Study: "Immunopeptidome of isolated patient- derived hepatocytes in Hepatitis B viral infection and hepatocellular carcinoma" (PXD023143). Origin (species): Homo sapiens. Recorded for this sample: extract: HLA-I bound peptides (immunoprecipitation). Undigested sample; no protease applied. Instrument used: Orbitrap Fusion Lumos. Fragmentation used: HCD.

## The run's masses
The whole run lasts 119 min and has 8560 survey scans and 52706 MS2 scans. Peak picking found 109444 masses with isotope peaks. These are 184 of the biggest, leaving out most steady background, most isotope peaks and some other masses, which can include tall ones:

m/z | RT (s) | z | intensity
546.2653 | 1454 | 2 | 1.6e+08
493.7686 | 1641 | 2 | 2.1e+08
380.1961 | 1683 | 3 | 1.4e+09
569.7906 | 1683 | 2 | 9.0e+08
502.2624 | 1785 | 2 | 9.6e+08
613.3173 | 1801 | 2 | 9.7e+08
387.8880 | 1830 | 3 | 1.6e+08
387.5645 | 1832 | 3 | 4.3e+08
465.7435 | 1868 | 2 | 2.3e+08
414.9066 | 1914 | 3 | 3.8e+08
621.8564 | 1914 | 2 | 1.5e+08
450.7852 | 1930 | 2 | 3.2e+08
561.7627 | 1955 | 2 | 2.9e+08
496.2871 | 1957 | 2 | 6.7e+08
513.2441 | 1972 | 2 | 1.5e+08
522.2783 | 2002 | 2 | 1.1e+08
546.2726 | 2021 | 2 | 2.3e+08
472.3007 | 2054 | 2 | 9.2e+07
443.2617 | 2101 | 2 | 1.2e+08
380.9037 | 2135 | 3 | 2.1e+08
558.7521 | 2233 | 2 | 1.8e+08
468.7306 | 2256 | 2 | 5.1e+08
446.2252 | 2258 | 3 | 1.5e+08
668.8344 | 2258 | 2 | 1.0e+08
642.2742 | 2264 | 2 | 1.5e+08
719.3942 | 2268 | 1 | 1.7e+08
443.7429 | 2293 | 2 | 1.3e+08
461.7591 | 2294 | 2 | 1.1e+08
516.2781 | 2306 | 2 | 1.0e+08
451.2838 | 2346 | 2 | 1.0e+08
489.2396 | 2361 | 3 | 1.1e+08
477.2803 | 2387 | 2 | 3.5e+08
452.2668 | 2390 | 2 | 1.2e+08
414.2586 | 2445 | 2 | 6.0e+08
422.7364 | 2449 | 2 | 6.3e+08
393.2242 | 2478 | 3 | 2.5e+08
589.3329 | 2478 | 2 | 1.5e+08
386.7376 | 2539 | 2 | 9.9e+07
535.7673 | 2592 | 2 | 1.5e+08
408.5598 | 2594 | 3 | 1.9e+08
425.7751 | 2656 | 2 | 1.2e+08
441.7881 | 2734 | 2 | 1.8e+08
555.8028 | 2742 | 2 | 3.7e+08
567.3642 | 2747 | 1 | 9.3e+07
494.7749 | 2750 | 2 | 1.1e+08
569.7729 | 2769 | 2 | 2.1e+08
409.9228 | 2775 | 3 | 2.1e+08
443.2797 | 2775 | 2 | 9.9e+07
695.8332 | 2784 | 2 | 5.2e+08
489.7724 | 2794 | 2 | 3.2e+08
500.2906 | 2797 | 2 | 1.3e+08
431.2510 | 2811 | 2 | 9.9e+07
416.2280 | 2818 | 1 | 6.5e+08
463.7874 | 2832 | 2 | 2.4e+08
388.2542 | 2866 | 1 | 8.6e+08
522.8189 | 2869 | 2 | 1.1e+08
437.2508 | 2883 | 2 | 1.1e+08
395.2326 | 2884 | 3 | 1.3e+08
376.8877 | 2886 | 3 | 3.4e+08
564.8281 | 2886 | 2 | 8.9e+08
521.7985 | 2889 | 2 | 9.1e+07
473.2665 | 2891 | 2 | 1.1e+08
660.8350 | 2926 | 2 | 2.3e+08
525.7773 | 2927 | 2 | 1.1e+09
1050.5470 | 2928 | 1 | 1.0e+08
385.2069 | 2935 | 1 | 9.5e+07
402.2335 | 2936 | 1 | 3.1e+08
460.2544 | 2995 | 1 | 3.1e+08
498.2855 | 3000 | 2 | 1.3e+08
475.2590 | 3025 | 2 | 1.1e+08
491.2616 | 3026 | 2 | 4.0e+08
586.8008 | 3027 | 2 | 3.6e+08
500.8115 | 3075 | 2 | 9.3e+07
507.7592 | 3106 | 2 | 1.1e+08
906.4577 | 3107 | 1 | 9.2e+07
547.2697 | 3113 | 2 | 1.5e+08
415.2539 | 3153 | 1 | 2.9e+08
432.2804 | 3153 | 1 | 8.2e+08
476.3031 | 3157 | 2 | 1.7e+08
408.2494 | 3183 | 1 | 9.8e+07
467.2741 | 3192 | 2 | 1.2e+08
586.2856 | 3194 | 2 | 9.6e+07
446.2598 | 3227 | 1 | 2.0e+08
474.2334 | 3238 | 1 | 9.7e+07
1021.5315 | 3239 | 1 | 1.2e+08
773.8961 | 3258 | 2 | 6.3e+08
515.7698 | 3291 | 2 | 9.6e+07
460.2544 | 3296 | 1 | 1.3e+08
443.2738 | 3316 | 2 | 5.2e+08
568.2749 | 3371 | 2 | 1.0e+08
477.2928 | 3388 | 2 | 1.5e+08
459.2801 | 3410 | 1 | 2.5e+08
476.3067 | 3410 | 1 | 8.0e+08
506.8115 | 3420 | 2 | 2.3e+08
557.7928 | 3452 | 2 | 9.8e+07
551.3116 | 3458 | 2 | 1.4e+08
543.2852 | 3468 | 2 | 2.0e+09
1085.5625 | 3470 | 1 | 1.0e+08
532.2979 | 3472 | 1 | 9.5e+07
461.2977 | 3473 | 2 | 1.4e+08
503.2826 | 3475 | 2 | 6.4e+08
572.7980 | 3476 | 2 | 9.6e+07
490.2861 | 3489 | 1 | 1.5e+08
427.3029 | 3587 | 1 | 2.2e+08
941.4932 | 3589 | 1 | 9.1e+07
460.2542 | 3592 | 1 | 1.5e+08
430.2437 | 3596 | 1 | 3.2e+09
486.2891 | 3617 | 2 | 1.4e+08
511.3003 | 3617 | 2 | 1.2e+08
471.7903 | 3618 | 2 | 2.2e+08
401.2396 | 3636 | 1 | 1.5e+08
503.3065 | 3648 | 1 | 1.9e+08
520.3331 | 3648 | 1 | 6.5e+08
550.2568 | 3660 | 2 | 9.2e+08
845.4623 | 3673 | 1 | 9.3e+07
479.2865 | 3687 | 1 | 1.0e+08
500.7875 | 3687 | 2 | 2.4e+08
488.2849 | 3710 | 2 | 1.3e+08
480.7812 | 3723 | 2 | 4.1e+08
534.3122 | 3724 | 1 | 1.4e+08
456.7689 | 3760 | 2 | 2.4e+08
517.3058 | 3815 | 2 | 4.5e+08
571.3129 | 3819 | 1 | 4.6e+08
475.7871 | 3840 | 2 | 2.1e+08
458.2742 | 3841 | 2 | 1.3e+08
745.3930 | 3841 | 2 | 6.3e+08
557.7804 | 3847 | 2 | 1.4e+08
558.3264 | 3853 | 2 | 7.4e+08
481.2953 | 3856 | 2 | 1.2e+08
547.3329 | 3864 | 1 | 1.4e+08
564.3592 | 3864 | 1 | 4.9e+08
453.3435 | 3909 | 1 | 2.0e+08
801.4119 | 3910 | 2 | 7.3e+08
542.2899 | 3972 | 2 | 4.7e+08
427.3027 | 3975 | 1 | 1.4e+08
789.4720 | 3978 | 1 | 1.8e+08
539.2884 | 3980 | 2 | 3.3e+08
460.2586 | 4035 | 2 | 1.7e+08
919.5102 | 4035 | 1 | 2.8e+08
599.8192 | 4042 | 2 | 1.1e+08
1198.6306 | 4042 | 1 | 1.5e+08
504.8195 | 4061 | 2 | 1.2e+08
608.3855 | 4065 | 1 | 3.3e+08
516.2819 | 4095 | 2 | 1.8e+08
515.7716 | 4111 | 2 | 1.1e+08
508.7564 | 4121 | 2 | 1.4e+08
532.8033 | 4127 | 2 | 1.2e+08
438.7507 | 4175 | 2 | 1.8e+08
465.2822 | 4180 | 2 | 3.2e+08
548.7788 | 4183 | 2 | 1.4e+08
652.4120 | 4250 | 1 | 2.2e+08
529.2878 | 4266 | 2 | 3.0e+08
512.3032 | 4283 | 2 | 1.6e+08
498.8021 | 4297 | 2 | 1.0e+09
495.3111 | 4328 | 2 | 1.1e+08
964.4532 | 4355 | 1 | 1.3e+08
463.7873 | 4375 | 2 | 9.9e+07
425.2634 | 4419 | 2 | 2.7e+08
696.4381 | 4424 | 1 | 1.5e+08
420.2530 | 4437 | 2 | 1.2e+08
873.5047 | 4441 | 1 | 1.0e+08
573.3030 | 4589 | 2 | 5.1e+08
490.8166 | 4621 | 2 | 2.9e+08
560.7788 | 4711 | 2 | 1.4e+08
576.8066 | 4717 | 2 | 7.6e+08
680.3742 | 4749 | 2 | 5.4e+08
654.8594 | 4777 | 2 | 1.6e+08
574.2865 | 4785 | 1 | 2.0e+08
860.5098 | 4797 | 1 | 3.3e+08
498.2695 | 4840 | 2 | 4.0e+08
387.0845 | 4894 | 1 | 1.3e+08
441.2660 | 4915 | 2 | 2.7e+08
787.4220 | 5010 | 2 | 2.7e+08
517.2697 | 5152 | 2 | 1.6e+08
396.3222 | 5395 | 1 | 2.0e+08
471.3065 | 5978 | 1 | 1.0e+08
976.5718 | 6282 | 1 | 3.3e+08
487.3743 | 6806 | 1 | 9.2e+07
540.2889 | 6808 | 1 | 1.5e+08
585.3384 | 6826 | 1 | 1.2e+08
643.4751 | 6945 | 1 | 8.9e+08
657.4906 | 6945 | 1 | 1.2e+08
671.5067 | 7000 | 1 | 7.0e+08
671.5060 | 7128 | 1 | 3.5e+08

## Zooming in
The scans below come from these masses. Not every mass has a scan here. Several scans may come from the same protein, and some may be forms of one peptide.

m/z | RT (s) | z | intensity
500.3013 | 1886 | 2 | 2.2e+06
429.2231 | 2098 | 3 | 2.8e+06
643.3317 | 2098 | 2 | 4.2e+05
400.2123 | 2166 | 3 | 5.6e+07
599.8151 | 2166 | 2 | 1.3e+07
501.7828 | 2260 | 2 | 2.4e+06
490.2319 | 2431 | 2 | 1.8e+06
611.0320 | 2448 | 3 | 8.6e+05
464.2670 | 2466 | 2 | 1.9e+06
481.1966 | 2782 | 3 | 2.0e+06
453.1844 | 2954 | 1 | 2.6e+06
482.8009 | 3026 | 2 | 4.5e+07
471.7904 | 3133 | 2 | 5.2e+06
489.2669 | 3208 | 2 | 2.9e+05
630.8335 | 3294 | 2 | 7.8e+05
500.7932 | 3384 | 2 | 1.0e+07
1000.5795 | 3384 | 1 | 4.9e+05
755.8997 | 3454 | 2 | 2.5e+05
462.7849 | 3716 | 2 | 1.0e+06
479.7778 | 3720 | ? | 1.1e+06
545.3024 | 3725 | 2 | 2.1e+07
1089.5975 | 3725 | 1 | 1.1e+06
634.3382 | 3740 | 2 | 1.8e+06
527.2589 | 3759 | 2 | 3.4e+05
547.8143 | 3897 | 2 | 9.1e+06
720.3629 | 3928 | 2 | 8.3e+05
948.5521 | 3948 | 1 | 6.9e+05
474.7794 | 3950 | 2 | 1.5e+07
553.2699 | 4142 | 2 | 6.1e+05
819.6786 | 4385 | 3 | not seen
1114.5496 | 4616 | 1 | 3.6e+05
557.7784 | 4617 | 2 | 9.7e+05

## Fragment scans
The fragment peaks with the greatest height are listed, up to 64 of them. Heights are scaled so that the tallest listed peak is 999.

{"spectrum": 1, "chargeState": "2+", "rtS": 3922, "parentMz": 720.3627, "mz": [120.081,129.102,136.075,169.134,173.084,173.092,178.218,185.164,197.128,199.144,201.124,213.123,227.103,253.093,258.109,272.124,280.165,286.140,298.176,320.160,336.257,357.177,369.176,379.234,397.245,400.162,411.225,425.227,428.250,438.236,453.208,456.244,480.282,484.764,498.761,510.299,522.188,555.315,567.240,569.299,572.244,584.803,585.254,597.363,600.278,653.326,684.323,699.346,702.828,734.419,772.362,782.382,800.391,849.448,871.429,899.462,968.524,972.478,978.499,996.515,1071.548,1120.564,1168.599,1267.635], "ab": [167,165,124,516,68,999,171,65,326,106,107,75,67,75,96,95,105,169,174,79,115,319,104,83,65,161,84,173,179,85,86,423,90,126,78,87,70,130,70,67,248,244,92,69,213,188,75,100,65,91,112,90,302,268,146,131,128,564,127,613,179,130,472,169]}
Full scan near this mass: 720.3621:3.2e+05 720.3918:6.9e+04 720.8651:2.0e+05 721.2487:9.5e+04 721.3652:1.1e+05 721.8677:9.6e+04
Interpretation: GDVPVTVTVHDFPG
Estimated probability: 0.99
Protein: Complement C3 (C3, P01024)
Peak annotations: 173.09 y2, 972.48 y9, 1168.60 y11, 572.24 y5, 584.80 y11(2+), 1071.55 y10, 298.18 PVT internal, 1267.64 b12, 120.08 imm. F, 400.16 HDF internal, 871.43 y8, 1120.56 b11, 772.36 y7, 280.17 PVT-18 internal, 369.18 b4, 272.12 b3, 453.21 TVHD internal, 411.23 DVPV internal, 320.16 y3, 597.36 PVTVTV internal, 397.25 VPVT internal

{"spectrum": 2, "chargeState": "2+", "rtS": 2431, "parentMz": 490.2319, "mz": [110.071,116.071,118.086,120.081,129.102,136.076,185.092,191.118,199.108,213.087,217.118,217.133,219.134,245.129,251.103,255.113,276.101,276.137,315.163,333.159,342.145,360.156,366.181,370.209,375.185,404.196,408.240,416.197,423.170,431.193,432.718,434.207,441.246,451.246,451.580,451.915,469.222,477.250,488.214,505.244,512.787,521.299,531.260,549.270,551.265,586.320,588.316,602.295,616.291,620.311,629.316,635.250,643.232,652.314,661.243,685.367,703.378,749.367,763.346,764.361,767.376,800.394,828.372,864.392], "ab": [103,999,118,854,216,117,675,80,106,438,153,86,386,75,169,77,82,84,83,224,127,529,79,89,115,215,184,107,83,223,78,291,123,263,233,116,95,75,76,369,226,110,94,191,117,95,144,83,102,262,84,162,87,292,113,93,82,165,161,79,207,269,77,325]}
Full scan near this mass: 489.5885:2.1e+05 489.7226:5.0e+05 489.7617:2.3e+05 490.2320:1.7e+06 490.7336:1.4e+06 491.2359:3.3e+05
Interpretation: DPFAGM(ox)KTP
Estimated probability: 0.99
Protein: Phosphoinositide 3-kinase adapter protein 1 (PIK3AP1, Q6ZUJ8)
Peak annotations: 116.07 y1, 120.08 imm. F, 185.09 a2, 360.16 b3, 213.09 b2, 864.39 b8, 434.21 GM(ox)KT internal, 800.39 b8-64, 620.31 y6, 333.16 GM(ox)K internal, 431.19 b4, 404.20 AGM(ox)K internal, 767.38 y7, 549.27 y5, 749.37 y7-18, 635.25 b6, 763.35 b7, 217.12 y2, 342.15 b3-18, 375.19 y7-18(2+), 199.11 y2-18, 531.26 y5-18, 217.13 PF-28 internal, 276.14 M(ox)K internal, 423.17 FAGM(ox) internal, 602.30 y6-18, 276.10 AGM(ox) internal, 703.38 y7-64, 432.72 y8(2+), 488.21 b5, 245.13 PF internal

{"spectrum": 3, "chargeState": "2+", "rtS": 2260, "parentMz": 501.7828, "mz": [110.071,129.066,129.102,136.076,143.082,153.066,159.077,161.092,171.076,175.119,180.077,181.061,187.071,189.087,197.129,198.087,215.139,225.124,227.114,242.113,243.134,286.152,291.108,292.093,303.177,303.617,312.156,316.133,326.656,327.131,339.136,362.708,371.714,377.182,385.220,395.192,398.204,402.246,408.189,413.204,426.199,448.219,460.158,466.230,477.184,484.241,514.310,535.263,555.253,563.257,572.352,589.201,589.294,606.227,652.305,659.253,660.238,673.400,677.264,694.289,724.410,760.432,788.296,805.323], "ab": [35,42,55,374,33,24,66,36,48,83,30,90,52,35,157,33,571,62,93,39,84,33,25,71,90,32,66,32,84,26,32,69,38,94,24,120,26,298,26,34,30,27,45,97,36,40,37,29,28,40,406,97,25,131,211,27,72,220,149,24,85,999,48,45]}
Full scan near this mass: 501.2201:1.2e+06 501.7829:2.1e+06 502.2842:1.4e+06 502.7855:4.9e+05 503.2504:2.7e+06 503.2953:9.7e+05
Interpretation: EISTAVVQR
Estimated probability: 0.99
Protein: Formin-binding protein 4 (FNBP4, Q8N3X1)
Peak annotations: 760.43 y7, 215.14 a2, 572.35 y5, 402.25 y3, 673.40 y6, 303.18 y2, 243.13 b2, 175.12 y1, 312.16 b3-18, 225.12 b2-18, 171.08 ST-18 internal, 484.24 b5-18, 371.71 y7-18(2+), 161.09 ST-28 internal, 189.09 ST internal, 413.20 b4-18, 286.15 y2-17, 385.22 y3-17

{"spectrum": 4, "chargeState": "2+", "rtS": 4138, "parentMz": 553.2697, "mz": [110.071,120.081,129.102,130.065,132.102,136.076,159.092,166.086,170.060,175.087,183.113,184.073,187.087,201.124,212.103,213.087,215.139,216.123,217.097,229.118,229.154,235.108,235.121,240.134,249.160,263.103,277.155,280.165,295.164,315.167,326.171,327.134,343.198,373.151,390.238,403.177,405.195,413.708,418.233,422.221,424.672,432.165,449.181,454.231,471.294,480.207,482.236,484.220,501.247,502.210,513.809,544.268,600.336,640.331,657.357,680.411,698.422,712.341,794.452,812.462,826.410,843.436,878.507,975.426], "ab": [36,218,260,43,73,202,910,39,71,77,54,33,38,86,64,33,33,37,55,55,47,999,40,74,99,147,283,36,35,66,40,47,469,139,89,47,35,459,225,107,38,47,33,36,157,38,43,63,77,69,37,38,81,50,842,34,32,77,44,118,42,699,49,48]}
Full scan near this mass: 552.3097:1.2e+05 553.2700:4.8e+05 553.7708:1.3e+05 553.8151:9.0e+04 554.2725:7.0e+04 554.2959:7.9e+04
Interpretation: DFWGEKPNL
Estimated probability: 0.99
Protein: Complement C3 (C3, P01024)
Peak annotations: 235.11 a2, 159.09 imm. W, 657.36 y6, 843.44 y7, 343.20 y3, 413.71 y7-17(2+), 120.08 imm. F, 471.29 y4, 263.10 b2, 373.15 WGE internal, 422.22 y7(2+), 600.34 y5, 501.25 WGEK internal, 132.10 y1, 315.17 GEK internal, 212.10 PN internal, 229.12 y2-17, 640.33 y6-17, 826.41 y7-17, 326.17 y3-17, 544.27 prec-18(2+), 449.18 b3

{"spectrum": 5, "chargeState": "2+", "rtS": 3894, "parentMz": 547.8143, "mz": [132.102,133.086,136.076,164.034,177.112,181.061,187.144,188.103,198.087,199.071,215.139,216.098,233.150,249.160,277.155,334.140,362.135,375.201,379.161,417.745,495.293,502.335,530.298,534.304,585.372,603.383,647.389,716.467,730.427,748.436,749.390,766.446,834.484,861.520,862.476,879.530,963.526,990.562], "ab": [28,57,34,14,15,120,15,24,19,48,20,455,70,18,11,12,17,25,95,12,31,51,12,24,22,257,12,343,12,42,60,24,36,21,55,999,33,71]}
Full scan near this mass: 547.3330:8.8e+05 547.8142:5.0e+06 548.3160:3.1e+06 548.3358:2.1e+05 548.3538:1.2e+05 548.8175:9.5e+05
Interpretation: SQYLTRITI
Estimated probability: 0.99
Protein: Anaphase-promoting complex subunit 1 (ANAPC1, Q9H1A4)
Peak annotations: 879.53 y7, 216.10 b2, 716.47 y6, 603.38 y5, 379.16 b3, 990.56 y8-17, 233.15 y2, 749.39 b6, 862.48 b7, 502.34 y4, 199.07 b2-17, 834.48 a7, 136.08 imm. Y, 963.53 b8, 495.29 y8-18(2+), 132.10 y1, 375.20 b6(2+), 188.10 a2, 534.30 YLTR internal, 585.37 y5-18, 861.52 y7-18, 215.14 y2-18, 198.09 b2-18, 249.16 YL-28 internal, 362.14 b3-17, 277.16 YL internal

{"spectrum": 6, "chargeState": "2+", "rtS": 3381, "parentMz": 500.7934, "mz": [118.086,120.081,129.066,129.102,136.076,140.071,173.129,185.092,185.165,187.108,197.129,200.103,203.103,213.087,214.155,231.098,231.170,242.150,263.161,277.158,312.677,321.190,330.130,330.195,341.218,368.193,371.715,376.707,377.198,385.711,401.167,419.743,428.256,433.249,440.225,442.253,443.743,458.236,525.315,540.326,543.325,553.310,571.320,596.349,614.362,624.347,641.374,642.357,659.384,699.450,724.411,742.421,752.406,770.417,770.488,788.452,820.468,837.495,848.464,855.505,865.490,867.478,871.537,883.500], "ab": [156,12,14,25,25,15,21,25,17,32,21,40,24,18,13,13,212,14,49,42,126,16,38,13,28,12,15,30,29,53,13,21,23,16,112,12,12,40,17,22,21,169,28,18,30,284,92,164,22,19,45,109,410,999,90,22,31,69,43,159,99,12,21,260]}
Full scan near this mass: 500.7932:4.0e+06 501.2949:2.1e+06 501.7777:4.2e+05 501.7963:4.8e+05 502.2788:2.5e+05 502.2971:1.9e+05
Interpretation: ETARIAQLV
Estimated probability: 0.99
Protein: Tudor domain-containing protein 7 (TDRD7, Q8NHU6)
Peak annotations: 770.42 b7, 752.41 b7-18, 624.35 b6-18, 883.50 b8, 231.17 y2, 553.31 b5-18, 642.36 b6, 855.51 a8, 118.09 y1, 312.68 b6-18(2+), 440.23 b4-18, 742.42 a7, 865.49 b8-18, 770.49 y7, 385.71 b7(2+), 277.16 b5-18(2+), 458.24 b4, 200.10 AQ internal, 376.71 b7-18(2+), 614.36 a6, 377.20 b7-17(2+), 341.22 y3-18, 571.32 b5, 203.10 a2, 543.33 a5, 871.54 y8, 699.45 y6, 213.09 b2-18, 433.25 b8-18(2+), 242.15 QL internal, 231.10 b2, 214.16 QL-28 internal, 442.25 b8(2+)

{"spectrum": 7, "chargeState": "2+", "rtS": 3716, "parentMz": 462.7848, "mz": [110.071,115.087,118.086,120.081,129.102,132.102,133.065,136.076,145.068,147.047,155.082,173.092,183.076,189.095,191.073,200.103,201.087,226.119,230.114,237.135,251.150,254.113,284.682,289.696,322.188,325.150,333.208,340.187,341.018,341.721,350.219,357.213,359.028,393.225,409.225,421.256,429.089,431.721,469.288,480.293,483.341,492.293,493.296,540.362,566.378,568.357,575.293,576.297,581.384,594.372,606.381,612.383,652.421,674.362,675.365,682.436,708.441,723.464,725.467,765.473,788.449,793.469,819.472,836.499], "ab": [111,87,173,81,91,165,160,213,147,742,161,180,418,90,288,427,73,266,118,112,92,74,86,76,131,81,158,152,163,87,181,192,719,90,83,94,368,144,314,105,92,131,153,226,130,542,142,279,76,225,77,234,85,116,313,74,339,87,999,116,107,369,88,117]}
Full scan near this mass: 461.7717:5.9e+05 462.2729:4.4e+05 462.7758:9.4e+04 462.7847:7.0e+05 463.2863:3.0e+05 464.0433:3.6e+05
Interpretation: AQLRVPQL
Estimated probability: 0.99
Protein: MAP kinase-activating death domain protein (MADD, Q8WXG6)
Peak annotations: 725.47 y6, 568.36 b5, 200.10 b2, 183.08 b2-17, 793.47 b7, 708.44 y6-17, 469.29 b4, 612.38 y5, 540.36 a5, 357.21 y3, 132.10 y1, 333.21 b6(2+), 340.19 y3-17, 836.50 y7-17, 765.47 a7, 284.68 b5(2+)

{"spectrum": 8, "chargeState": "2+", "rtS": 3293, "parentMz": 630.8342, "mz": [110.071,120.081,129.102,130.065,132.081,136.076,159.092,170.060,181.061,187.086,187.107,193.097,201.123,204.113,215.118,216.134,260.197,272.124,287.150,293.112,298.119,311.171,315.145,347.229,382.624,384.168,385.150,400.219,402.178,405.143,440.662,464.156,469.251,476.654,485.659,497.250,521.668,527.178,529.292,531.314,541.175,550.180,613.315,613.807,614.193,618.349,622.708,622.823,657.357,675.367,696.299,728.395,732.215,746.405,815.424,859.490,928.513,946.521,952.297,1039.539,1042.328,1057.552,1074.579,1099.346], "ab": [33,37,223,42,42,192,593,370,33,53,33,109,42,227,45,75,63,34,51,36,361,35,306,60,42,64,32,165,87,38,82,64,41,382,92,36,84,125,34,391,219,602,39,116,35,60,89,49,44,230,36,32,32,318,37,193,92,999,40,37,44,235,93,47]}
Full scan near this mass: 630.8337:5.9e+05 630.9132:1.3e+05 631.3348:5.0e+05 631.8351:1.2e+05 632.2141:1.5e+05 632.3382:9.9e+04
Interpretation: WQSLAGSPSSKL
Estimated probability: 0.99
Protein: Peroxisomal bifunctional enzyme (EHHADH, Q08426)
Peak annotations: 946.52 y10, 159.09 imm. W, 531.31 y5, 298.12 b2-17, 746.41 y8, 315.15 b2, 1057.55 y11-17, 675.37 y7, 859.49 y9, 400.22 QSLA internal, 1074.58 y11, 928.51 y10-18, 402.18 b3, 216.13 SK internal, 384.17 b3-18, 260.20 y2, 347.23 y3, 618.35 y6, 287.15 a2, 657.36 y7-18, 201.12 SL internal, 497.25 b4-18, 272.12 SPS internal, 385.15 b3-17, 728.40 y8-18

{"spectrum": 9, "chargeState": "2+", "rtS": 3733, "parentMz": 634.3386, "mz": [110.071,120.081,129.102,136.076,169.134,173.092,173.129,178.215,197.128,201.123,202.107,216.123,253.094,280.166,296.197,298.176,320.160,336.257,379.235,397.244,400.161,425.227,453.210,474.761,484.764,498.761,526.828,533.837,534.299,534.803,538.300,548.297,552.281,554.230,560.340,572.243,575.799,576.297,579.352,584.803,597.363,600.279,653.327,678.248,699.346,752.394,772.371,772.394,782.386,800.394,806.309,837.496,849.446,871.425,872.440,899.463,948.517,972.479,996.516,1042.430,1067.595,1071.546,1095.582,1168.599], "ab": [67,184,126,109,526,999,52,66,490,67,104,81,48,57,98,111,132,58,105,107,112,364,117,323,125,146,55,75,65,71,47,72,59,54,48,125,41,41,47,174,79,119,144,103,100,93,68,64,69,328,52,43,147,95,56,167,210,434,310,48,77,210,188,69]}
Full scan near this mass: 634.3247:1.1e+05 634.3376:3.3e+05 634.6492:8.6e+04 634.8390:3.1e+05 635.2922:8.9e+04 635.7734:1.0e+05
Against scan 1, this peptide measures about 172.05 Da lighter. The peaks in common include that scan's y2, y3, y5, y8, y9, y10, y11 and y11(2+). Moved by the same mass: scan 1's b4 to 197.13 (b2 here), b11 to 948.52 (b9 here), b12 to 1095.58 (b10 here).
Interpretation: VPVTVTVHDFPG
Estimated probability: 0.99
Protein: Complement C3 (C3, P01024)
Peak annotations: 173.09 y2, 169.13 a2, 197.13 b2, 972.48 y9, 474.76 b9(2+), 948.52 b9, 1071.55 y10, 1095.58 b10, 120.08 imm. F, 584.80 y11(2+), 320.16 y3, 572.24 y5, 453.21 TVHD internal, 400.16 HDF internal, 298.18 PVT internal, 397.24 b4, 379.24 b4-18, 296.20 b3, 871.43 y8, 597.36 b6, 1067.60 a10, 548.30 b10(2+), 1168.60 y11, 201.12 VT internal, 110.07 imm. H, 280.17 PVT-18 internal, 554.23 y5-18, 173.13 VT-28 internal, 253.09 HD internal, 579.35 b6-18, 576.30 y11-18(2+)+i, 575.80 y11-18(2+)

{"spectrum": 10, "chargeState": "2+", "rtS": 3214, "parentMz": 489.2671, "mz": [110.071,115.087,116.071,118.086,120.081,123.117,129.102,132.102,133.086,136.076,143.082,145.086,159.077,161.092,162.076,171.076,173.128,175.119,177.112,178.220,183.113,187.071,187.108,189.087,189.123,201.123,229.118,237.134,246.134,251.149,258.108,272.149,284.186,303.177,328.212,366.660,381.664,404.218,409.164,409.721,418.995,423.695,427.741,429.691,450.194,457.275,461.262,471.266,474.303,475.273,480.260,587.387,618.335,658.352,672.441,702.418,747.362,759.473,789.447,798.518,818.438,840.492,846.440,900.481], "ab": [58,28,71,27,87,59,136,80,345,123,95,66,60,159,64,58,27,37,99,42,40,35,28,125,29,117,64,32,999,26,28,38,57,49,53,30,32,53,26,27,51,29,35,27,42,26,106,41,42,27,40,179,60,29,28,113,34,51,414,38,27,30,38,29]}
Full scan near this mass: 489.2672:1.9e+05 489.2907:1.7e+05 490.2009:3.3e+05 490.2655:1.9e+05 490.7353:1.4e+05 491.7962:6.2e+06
Interpretation: STSDIRSVL
Estimated probability: 0.99
Protein: Ubiquitin carboxyl-terminal hydrolase 42 (USP42, Q9H9J4)
Peak annotations: 789.45 y7, 587.39 y5, 161.09 a2, 189.09 b2, 702.42 y6, 132.10 y1, 171.08 b2-18, 474.30 y4, 480.26 prec-18(2+), 747.36 b7, 258.11 b3-18, 457.28 y4-17

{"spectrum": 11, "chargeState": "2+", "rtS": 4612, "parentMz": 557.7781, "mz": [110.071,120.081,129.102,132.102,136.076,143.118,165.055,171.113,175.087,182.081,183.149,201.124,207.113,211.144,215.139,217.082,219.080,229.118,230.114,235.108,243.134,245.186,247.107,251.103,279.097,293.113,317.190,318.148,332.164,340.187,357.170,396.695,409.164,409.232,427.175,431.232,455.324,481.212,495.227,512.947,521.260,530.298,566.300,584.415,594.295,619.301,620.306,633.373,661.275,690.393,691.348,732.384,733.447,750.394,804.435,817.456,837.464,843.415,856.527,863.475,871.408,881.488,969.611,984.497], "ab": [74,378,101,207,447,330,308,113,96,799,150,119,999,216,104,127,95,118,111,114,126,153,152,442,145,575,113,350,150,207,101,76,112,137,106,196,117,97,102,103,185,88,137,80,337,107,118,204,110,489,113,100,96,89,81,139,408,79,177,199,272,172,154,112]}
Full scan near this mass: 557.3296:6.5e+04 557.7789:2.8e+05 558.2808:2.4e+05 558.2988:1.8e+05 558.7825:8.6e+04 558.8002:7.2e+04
Interpretation: VAM(ox)IYPLEY
Estimated probability: 0.99
Protein: MAP kinase-activating death domain protein (MADD, Q8WXG6)
Peak annotations: 182.08 y1, 293.11 y2-18, 136.08 imm. Y, 318.15 b3, 594.30 b5, 143.12 a2, 340.19 PLE internal, 431.23 b4, 521.26 y4, 332.16 AM(ox)I internal, 566.30 a5, 691.35 b6, 171.11 b2, 495.23 AM(ox)IY internal, 530.30 b5-64, 804.44 b7

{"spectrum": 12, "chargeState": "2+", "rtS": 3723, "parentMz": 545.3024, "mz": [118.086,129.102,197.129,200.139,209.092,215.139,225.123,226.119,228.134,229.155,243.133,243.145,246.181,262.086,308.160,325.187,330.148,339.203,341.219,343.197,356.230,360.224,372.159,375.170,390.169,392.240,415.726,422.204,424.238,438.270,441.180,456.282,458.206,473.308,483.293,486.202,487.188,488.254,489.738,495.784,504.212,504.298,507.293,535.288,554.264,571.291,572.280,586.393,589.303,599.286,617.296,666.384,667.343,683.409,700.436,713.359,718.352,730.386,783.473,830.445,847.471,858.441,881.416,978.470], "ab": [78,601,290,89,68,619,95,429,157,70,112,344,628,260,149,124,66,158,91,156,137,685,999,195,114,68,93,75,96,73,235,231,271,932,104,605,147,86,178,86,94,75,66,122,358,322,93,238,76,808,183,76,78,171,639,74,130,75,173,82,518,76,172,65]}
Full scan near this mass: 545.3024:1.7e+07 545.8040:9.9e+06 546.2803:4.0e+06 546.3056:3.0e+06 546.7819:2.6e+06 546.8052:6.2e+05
Interpretation: ELM(ox)NILNKV
Estimated probability: 0.99
Protein: Calpain small subunit 1 (CAPNS1, P04632)
Peak annotations: 372.16 b3-18, 473.31 y4, 599.29 b5-18, 360.22 y3, 700.44 y6, 246.18 y2, 215.14 a2, 486.20 b4-18, 847.47 y7, 243.15 NK internal, 262.09 M(ox)N internal, 586.39 y5, 456.28 y4-17, 375.17 LM(ox)N internal, 617.30 b5, 783.47 y7-64, 683.41 y6-17, 228.13 NI internal, 343.20 y3-17, 487.19 b4-17, 356.23 LNK internal, 390.17 b3, 243.13 b2, 424.24 y7(2+), 225.12 b2-18, 504.21 b4, 415.73 y7-17(2+), 341.22 NIL internal, 200.14 NI-28 internal, 488.25 LM(ox)NI internal, 830.45 y7-17, 118.09 y1, 589.30 a5, 666.38 b6-64, 730.39 b6, 713.36 b6-17, 229.16 y2-17, 392.24 y7-64(2+)

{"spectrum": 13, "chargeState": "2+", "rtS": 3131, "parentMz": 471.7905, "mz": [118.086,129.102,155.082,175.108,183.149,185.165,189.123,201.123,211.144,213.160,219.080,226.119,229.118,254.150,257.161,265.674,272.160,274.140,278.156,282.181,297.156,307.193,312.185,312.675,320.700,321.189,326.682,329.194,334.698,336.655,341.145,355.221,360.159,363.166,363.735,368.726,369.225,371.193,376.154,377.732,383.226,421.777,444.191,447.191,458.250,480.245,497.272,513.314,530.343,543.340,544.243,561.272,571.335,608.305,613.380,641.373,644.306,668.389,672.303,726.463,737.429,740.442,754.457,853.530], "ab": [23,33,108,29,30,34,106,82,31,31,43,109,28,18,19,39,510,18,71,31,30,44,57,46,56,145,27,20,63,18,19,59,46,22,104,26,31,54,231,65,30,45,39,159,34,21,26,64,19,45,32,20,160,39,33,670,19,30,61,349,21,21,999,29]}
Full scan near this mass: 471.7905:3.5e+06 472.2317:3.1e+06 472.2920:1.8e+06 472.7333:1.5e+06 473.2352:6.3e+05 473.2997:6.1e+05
Interpretation: TARIAQLVA
Estimated probability: 0.98
Protein: Tudor domain-containing protein 7 (TDRD7, Q8NHU6)
Peak annotations: 754.46 b7, 641.37 b6, 726.46 a7, 321.19 b6(2+), 155.08 b2-18, 189.12 y2, 377.73 b7(2+), 513.31 b5, 312.19 b6-18(2+), 312.68 b6-17(2+), 185.17 LV-28 internal, 613.38 a6, 213.16 LV internal, 853.53 b8, 368.73 b7-18(2+), 737.43 b7-17, 329.19 b3, 257.16 b5(2+)
Probably mixed in: LPRGFPPSA, 2+, precursor 471.26. Ions: 211.14 b2, 274.14 y3, 371.19 y4, 571.34 b5, 668.39 b6

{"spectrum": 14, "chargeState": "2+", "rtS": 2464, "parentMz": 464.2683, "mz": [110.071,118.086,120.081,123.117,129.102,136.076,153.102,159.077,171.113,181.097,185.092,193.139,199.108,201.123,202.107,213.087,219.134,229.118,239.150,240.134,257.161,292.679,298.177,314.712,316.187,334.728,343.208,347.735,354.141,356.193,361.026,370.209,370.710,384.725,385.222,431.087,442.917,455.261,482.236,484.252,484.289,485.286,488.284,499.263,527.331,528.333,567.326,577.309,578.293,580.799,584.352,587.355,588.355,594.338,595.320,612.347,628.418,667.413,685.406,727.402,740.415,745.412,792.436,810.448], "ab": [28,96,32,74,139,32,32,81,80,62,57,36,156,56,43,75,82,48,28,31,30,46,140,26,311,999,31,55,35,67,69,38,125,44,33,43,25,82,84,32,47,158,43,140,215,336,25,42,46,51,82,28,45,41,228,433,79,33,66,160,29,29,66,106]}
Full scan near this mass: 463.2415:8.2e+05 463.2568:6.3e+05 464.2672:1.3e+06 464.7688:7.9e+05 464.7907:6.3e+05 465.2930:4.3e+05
Interpretation: KQQNLPTV
Estimated probability: 0.98
Protein: Phosphoinositide 3-kinase adapter protein 1 (PIK3AP1, Q6ZUJ8)
Peak annotations: 612.35 b5, 316.19 y3, 595.32 b5-17, 499.26 b4, 298.18 y3-18, 810.45 b7, 118.09 y1, 482.24 b4-17, 455.26 prec-18(2+), 584.35 a5, 219.13 y2, 356.19 QNL internal, 792.44 b7-18, 201.12 y2-18, 594.34 b5-18, 385.22 b3, 484.25 QQNL internal, 240.13 b2-17, 257.16 b2, 239.15 b2-18

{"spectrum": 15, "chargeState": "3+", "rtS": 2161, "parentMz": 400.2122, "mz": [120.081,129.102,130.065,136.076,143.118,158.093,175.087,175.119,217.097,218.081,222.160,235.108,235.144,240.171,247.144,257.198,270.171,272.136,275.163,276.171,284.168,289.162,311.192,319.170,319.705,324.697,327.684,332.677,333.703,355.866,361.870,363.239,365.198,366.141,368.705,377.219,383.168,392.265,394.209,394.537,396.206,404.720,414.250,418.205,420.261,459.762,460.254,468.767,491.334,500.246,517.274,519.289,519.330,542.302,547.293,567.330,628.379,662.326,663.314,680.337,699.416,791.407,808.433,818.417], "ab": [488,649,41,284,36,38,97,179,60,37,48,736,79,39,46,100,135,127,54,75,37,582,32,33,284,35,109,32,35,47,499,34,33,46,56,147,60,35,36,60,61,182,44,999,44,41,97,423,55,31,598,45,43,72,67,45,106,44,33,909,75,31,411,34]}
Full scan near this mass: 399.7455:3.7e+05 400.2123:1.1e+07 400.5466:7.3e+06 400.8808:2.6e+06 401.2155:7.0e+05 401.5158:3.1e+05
Interpretation: DFKKYVENR
Estimated probability: 0.99
Protein: Krueppel-like factor 10 (KLF10, Q13118)
Peak annotations: 418.21 y3, 680.34 y5, 235.11 a2, 517.27 y4, 289.16 y2, 361.87 y8(3+), 120.08 imm. F, 468.77 y7(2+), 808.43 y6, 136.08 imm. Y, 404.72 y6(2+), 175.12 y1, 272.14 y2-17, 257.20 KK internal, 460.25 y7-17(2+), 276.17 FK internal, 542.30 y8(2+), 396.21 y6-17(2+), 394.54 prec-17(3+), 519.29 b4, 567.33 FKKY internal, 420.26 KKY internal, 662.33 y5-18, 519.33 KKYV internal, 459.76 y7-18(2+), 158.09 y1-17, 394.21 prec-18(3+), 663.31 y5-17, 332.68 b5-18(2+), 791.41 y6-17, 500.25 y4-17

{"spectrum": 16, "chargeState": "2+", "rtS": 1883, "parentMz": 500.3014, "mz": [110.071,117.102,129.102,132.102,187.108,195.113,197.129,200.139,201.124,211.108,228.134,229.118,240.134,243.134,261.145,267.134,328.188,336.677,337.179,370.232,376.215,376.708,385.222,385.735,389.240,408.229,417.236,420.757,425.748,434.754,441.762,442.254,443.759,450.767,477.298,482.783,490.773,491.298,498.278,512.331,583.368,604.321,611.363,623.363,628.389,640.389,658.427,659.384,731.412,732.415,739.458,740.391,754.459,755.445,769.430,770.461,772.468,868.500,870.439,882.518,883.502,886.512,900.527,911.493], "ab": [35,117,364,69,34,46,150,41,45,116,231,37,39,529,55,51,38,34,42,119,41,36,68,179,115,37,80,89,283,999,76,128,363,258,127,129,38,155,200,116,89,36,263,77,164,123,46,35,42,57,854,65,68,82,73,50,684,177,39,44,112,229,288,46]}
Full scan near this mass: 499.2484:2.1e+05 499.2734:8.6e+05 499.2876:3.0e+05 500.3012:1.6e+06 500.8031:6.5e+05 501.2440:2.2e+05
Interpretation: VQNRIKEI
Estimated probability: 0.99
Protein: Tudor domain-containing protein 7 (TDRD7, Q8NHU6)
Peak annotations: 434.75 b7(2+), 739.46 b6, 772.47 y6, 243.13 y2-18, 900.53 y7, 425.75 b7-18(2+), 611.36 b5, 450.77 y7(2+), 228.13 b2, 498.28 b4, 868.50 b7, 491.30 prec-18(2+), 442.25 y7-17(2+), 370.23 b6(2+), 211.11 b2-17, 512.33 NRIK internal, 389.24 y3, 883.50 y7-17, 583.37 a5, 755.45 y6-17, 441.76 y7-18(2+), 132.10 y1, 754.46 y6-18, 261.15 y2, 658.43 y5, 882.52 y7-18, 200.14 a2

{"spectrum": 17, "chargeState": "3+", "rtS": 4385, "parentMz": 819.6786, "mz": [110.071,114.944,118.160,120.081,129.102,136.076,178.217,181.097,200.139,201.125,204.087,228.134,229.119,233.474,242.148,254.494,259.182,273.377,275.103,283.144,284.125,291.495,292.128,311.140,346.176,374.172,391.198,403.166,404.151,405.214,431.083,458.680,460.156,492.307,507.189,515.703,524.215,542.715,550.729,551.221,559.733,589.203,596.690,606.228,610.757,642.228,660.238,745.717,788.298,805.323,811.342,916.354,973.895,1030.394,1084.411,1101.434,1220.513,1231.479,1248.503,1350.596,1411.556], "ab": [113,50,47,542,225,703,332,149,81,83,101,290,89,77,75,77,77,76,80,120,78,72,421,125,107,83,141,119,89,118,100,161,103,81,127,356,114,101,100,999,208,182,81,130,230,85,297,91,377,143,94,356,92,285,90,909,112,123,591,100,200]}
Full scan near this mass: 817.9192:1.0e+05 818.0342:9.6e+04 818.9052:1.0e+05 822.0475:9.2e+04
Interpretation: unassigned

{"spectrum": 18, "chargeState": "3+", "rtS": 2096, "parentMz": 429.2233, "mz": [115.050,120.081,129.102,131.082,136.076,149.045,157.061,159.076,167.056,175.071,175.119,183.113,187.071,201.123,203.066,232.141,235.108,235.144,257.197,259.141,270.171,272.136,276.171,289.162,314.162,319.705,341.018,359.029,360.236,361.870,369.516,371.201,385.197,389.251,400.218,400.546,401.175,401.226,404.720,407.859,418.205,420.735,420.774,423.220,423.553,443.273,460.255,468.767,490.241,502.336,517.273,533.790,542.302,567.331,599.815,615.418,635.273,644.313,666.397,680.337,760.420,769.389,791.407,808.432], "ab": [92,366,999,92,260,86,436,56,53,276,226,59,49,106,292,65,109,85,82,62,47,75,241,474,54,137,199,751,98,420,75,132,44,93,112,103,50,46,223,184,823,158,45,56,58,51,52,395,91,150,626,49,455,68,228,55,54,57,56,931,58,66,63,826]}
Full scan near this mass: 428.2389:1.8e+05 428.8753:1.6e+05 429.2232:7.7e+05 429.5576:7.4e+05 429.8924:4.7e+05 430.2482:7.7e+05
Against scan 15, the neutral mass is about 87.03 Da heavier. The peaks in common include scan 15's y3, y4, y5, y6, y6(2+), y7(2+), y8(2+) and y8(3+).
Interpretation: SDFKKYVENR
Estimated probability: 0.99
Protein: Krueppel-like factor 10 (KLF10, Q13118)
Peak annotations: 680.34 y5, 808.43 y6, 418.21 y3, 517.27 y4, 289.16 y2, 542.30 y8(2+), 361.87 y8(3+), 468.77 y7(2+), 120.08 imm. F, 203.07 b2, 175.07 a2, 136.08 imm. Y, 276.17 FK internal, 599.82 y9(2+), 175.12 y1, 404.72 y6(2+), 257.20 KK internal, 272.14 y2-17, 567.33 FKKY internal, 769.39 b6, 791.41 y6-17, 259.14 y4(2+), 423.55 prec-18(3+)+i, 423.22 prec-18(3+), 460.26 y7-17(2+), 401.18 y3-17, 533.79 y8-17(2+), 385.20 b6(2+)

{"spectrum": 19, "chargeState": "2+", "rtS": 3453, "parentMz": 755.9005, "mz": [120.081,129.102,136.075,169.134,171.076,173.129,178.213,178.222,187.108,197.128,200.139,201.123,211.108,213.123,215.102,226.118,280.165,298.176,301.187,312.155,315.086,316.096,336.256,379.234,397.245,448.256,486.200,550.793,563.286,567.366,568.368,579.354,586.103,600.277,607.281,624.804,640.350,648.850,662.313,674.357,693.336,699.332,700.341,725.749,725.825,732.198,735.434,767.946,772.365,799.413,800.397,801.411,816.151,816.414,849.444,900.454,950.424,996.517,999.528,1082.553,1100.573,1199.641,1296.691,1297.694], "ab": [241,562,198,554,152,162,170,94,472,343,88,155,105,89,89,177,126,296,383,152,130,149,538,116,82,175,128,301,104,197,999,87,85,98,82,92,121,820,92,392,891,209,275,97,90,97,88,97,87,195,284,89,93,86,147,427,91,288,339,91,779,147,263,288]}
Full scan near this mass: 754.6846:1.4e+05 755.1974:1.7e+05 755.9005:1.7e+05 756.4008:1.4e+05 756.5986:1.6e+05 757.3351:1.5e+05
Interpretation: DVPVTVTVHDFPGK
Estimated probability: 0.99
Protein: Complement C3 (C3, P01024)
Peak annotations: 648.85 y12(2+), 1100.57 y10, 129.10 y1-18, 187.11 a2, 900.45 y8, 301.19 y3, 999.53 y9, 550.79 y10(2+), 298.18 PVT internal, 1297.69 y12+i, 700.34 y6, 1296.69 y12, 120.08 imm. F, 799.41 y7, 448.26 y4, 312.16 b3, 1199.64 y11, 280.17 PVT-18 internal, 563.29 y5, 1082.55 y10-18, 215.10 b2, 397.25 VPVT internal

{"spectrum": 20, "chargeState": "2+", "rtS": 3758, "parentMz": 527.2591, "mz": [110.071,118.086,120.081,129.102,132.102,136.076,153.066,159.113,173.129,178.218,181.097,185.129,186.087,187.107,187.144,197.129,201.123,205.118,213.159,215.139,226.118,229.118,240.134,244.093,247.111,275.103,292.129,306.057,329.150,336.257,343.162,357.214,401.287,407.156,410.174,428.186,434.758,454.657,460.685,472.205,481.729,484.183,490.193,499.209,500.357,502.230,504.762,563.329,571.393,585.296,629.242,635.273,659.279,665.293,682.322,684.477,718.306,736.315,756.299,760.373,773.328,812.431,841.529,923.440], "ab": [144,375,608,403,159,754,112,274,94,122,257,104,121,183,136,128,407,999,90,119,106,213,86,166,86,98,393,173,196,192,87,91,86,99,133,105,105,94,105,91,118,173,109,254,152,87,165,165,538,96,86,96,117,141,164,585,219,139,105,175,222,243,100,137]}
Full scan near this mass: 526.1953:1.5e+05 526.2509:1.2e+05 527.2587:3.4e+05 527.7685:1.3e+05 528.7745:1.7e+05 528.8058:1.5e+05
Interpretation: VENEYTISV
Estimated probability: 0.99
Protein: Phosphoinositide 3-kinase adapter protein 1 (PIK3AP1, Q6ZUJ8)
Peak annotations: 205.12 y2, 136.08 imm. Y, 201.12 a2, 118.09 y1, 718.31 b6-18, 229.12 b2, 187.11 y2-18, 736.32 b6, 407.16 NEY internal, 635.27 b5, 472.21 b4, 343.16 b3

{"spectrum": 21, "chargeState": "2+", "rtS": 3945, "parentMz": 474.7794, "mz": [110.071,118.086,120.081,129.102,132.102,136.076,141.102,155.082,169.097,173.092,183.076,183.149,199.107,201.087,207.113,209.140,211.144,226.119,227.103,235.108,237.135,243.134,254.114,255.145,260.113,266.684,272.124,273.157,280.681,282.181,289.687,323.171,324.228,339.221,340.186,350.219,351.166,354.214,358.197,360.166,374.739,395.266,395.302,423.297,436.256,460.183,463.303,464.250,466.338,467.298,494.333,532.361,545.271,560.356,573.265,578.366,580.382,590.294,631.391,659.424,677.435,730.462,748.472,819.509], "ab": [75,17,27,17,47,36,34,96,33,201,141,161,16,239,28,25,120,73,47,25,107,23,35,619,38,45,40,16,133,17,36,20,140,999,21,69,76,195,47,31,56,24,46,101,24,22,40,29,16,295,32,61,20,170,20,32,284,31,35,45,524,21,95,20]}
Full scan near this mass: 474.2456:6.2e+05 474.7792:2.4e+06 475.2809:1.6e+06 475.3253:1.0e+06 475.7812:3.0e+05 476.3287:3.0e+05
Interpretation: EAAPLLVHV
Estimated probability: 0.99
Protein: Kelch-like protein 6 (KLHL6, Q8WZ60)
Peak annotations: 339.22 y6(2+), 255.15 y2, 677.44 y6, 467.30 y4, 580.38 y5, 201.09 b2, 173.09 a2, 354.21 y3, 560.36 PLLVH internal, 183.15 PL-28 internal, 183.08 b2-18, 324.23 PLL internal, 211.14 PL internal, 237.14 y2-18, 423.30 PLLV internal, 748.47 y7, 351.17 b4-18, 110.07 imm. H, 350.22 LVH internal, 374.74 y7(2+), 463.30 LLVH internal, 272.12 b3, 254.11 b3-18, 141.10 AP-28 internal, 169.10 AP internal, 464.25 b5-18, 395.27 APLL internal, 819.51 y8, 118.09 y1, 282.18 APL internal

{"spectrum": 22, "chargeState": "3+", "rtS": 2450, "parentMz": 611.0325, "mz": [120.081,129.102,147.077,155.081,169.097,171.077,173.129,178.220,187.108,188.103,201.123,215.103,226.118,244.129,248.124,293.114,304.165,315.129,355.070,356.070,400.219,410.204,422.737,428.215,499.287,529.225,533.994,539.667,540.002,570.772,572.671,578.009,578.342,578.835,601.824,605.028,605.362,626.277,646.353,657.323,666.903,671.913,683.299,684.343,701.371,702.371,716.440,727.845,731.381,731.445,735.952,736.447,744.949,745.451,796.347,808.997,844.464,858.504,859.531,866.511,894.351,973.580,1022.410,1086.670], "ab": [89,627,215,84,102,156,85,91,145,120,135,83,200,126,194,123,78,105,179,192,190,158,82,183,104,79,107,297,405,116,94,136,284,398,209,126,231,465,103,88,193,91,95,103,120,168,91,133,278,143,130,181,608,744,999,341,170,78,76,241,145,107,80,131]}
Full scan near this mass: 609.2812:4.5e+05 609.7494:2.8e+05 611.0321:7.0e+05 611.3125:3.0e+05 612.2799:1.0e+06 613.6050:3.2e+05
Interpretation: VDKGVFVLNKKNKLTQ
Estimated probability: 0.99
Protein: Complement C3 (C3, P01024)
Peak annotations: 745.45 y13(2+)+i, 744.95 y13(2+), 540.00 y14(3+)+i, 809.00 y14(2+), 539.67 y14(3+), 866.51 y15(2+), 605.36 prec-17(3+), 147.08 y1, 248.12 y2, 666.90 y11(2+), 400.22 b4, 187.11 a2, 731.45 y6, 578.01 y15(3+), 1086.67 y9, 605.03 prec-18(3+), 973.58 y8, 499.29 b5, 646.35 b6, 716.44 y12(2+), 120.08 imm. F, 215.10 b2, 304.17 GVF internal, 858.50 b8, 859.53 y7

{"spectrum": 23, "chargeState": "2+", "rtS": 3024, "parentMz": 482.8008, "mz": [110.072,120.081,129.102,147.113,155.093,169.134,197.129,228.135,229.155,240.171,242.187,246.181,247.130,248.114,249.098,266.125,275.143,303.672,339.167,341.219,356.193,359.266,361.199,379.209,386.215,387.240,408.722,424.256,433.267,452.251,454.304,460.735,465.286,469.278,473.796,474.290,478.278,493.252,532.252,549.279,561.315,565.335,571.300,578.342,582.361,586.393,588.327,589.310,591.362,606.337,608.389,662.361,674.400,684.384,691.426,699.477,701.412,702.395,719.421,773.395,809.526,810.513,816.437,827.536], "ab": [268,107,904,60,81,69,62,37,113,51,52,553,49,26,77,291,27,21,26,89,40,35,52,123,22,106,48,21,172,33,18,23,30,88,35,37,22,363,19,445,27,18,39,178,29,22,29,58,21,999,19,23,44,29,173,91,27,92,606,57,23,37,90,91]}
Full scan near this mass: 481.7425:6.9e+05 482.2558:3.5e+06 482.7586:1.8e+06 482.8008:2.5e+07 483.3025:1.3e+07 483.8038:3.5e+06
Interpretation: HQINLIKV
Estimated probability: 0.99
Protein: Small ribosomal subunit protein eS12 (RPS12, P25398)
Peak annotations: 606.34 b5, 719.42 b6, 246.18 y2, 493.25 b4, 266.13 b2, 110.07 imm. H, 578.34 a5, 691.43 a6, 379.21 b3, 229.16 y2-17, 702.40 b6-17, 699.48 y6, 827.54 y7, 341.22 INL internal, 469.28 QINL internal, 249.10 b2-17, 589.31 b5-17, 361.20 b3-18, 242.19 IK internal, 247.13 b4(2+), 356.19 QIN internal, 228.14 IN internal, 810.51 y7-17, 474.29 prec-17(2+), 473.80 prec-18(2+), 359.27 y3, 588.33 b5-18, 701.41 b6-18, 248.11 b2-18, 586.39 y5, 303.67 b5(2+), 454.30 INLI internal

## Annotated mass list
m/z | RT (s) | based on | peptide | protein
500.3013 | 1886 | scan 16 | VQNRIKEI | TDRD7
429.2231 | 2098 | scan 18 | SDFKKYVENR | KLF10
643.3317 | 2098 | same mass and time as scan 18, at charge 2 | SDFKKYVENR | KLF10
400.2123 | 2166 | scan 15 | DFKKYVENR | KLF10
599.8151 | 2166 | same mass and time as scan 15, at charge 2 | DFKKYVENR | KLF10
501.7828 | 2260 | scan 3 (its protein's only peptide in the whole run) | EISTAVVQR | FNBP4 (rests on one peptide)
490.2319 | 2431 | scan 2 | DPFAGM(ox)KTP | PIK3AP1
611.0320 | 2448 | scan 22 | VDKGVFVLNKKNKLTQ | C3
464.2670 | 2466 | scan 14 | KQQNLPTV | PIK3AP1
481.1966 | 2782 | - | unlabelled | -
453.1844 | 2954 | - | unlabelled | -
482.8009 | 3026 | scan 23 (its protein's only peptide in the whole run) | HQINLIKV | RPS12 (rests on one peptide)
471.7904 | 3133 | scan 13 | TARIAQLVA | TDRD7
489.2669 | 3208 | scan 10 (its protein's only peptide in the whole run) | STSDIRSVL | USP42 (rests on one peptide)
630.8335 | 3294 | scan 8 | WQSLAGSPSSKL | EHHADH
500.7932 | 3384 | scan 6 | ETARIAQLV | TDRD7
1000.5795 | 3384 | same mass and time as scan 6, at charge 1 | ETARIAQLV | TDRD7
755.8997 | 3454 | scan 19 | DVPVTVTVHDFPGK | C3
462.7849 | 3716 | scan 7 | AQLRVPQL | MADD
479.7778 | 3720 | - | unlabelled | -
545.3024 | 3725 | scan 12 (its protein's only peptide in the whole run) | ELM(ox)NILNKV | CAPNS1 (rests on one peptide)
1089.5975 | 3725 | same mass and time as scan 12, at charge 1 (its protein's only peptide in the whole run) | ELM(ox)NILNKV | CAPNS1 (rests on one peptide)
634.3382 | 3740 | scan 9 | VPVTVTVHDFPG | C3
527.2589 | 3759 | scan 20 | VENEYTISV | PIK3AP1
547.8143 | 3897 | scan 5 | SQYLTRITI | ANAPC1
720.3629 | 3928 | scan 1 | GDVPVTVTVHDFPG | C3
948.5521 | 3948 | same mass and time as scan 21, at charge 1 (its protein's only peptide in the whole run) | EAAPLLVHV | KLHL6 (rests on one peptide)
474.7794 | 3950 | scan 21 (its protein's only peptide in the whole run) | EAAPLLVHV | KLHL6 (rests on one peptide)
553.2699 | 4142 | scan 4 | DFWGEKPNL | C3
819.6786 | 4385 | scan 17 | unlabelled | -
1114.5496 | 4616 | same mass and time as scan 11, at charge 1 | VAM(ox)IYPLEY | MADD
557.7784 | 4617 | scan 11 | VAM(ox)IYPLEY | MADD

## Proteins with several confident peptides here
- Scans 1, 4, 9, 19 and 22: 5 peptides of Complement C3 (C3, P01024). These scans cover residues 51-65, 598-613 and 1610-1618 of its 1663 residues.
- Scans 2, 14 and 20: 3 peptides of Phosphoinositide 3-kinase adapter protein 1 (PIK3AP1, Q6ZUJ8). These scans cover residues 165-172, 226-234 and 595-603 of its 805 residues.
- Scans 6, 13 and 16: 3 peptides of Tudor domain-containing protein 7 (TDRD7, Q8NHU6). These scans cover residues 79-88 and 237-244 of its 1098 residues.
- Scans 7 and 11: 2 peptides of MAP kinase-activating death domain protein (MADD, Q8WXG6). These scans cover residues 340-348 and 1084-1091 of its 1647 residues.
- Scans 15 and 18: 2 peptides of Krueppel-like factor 10 (KLF10, Q13118). These scans cover residues 54-63 of its 480 residues.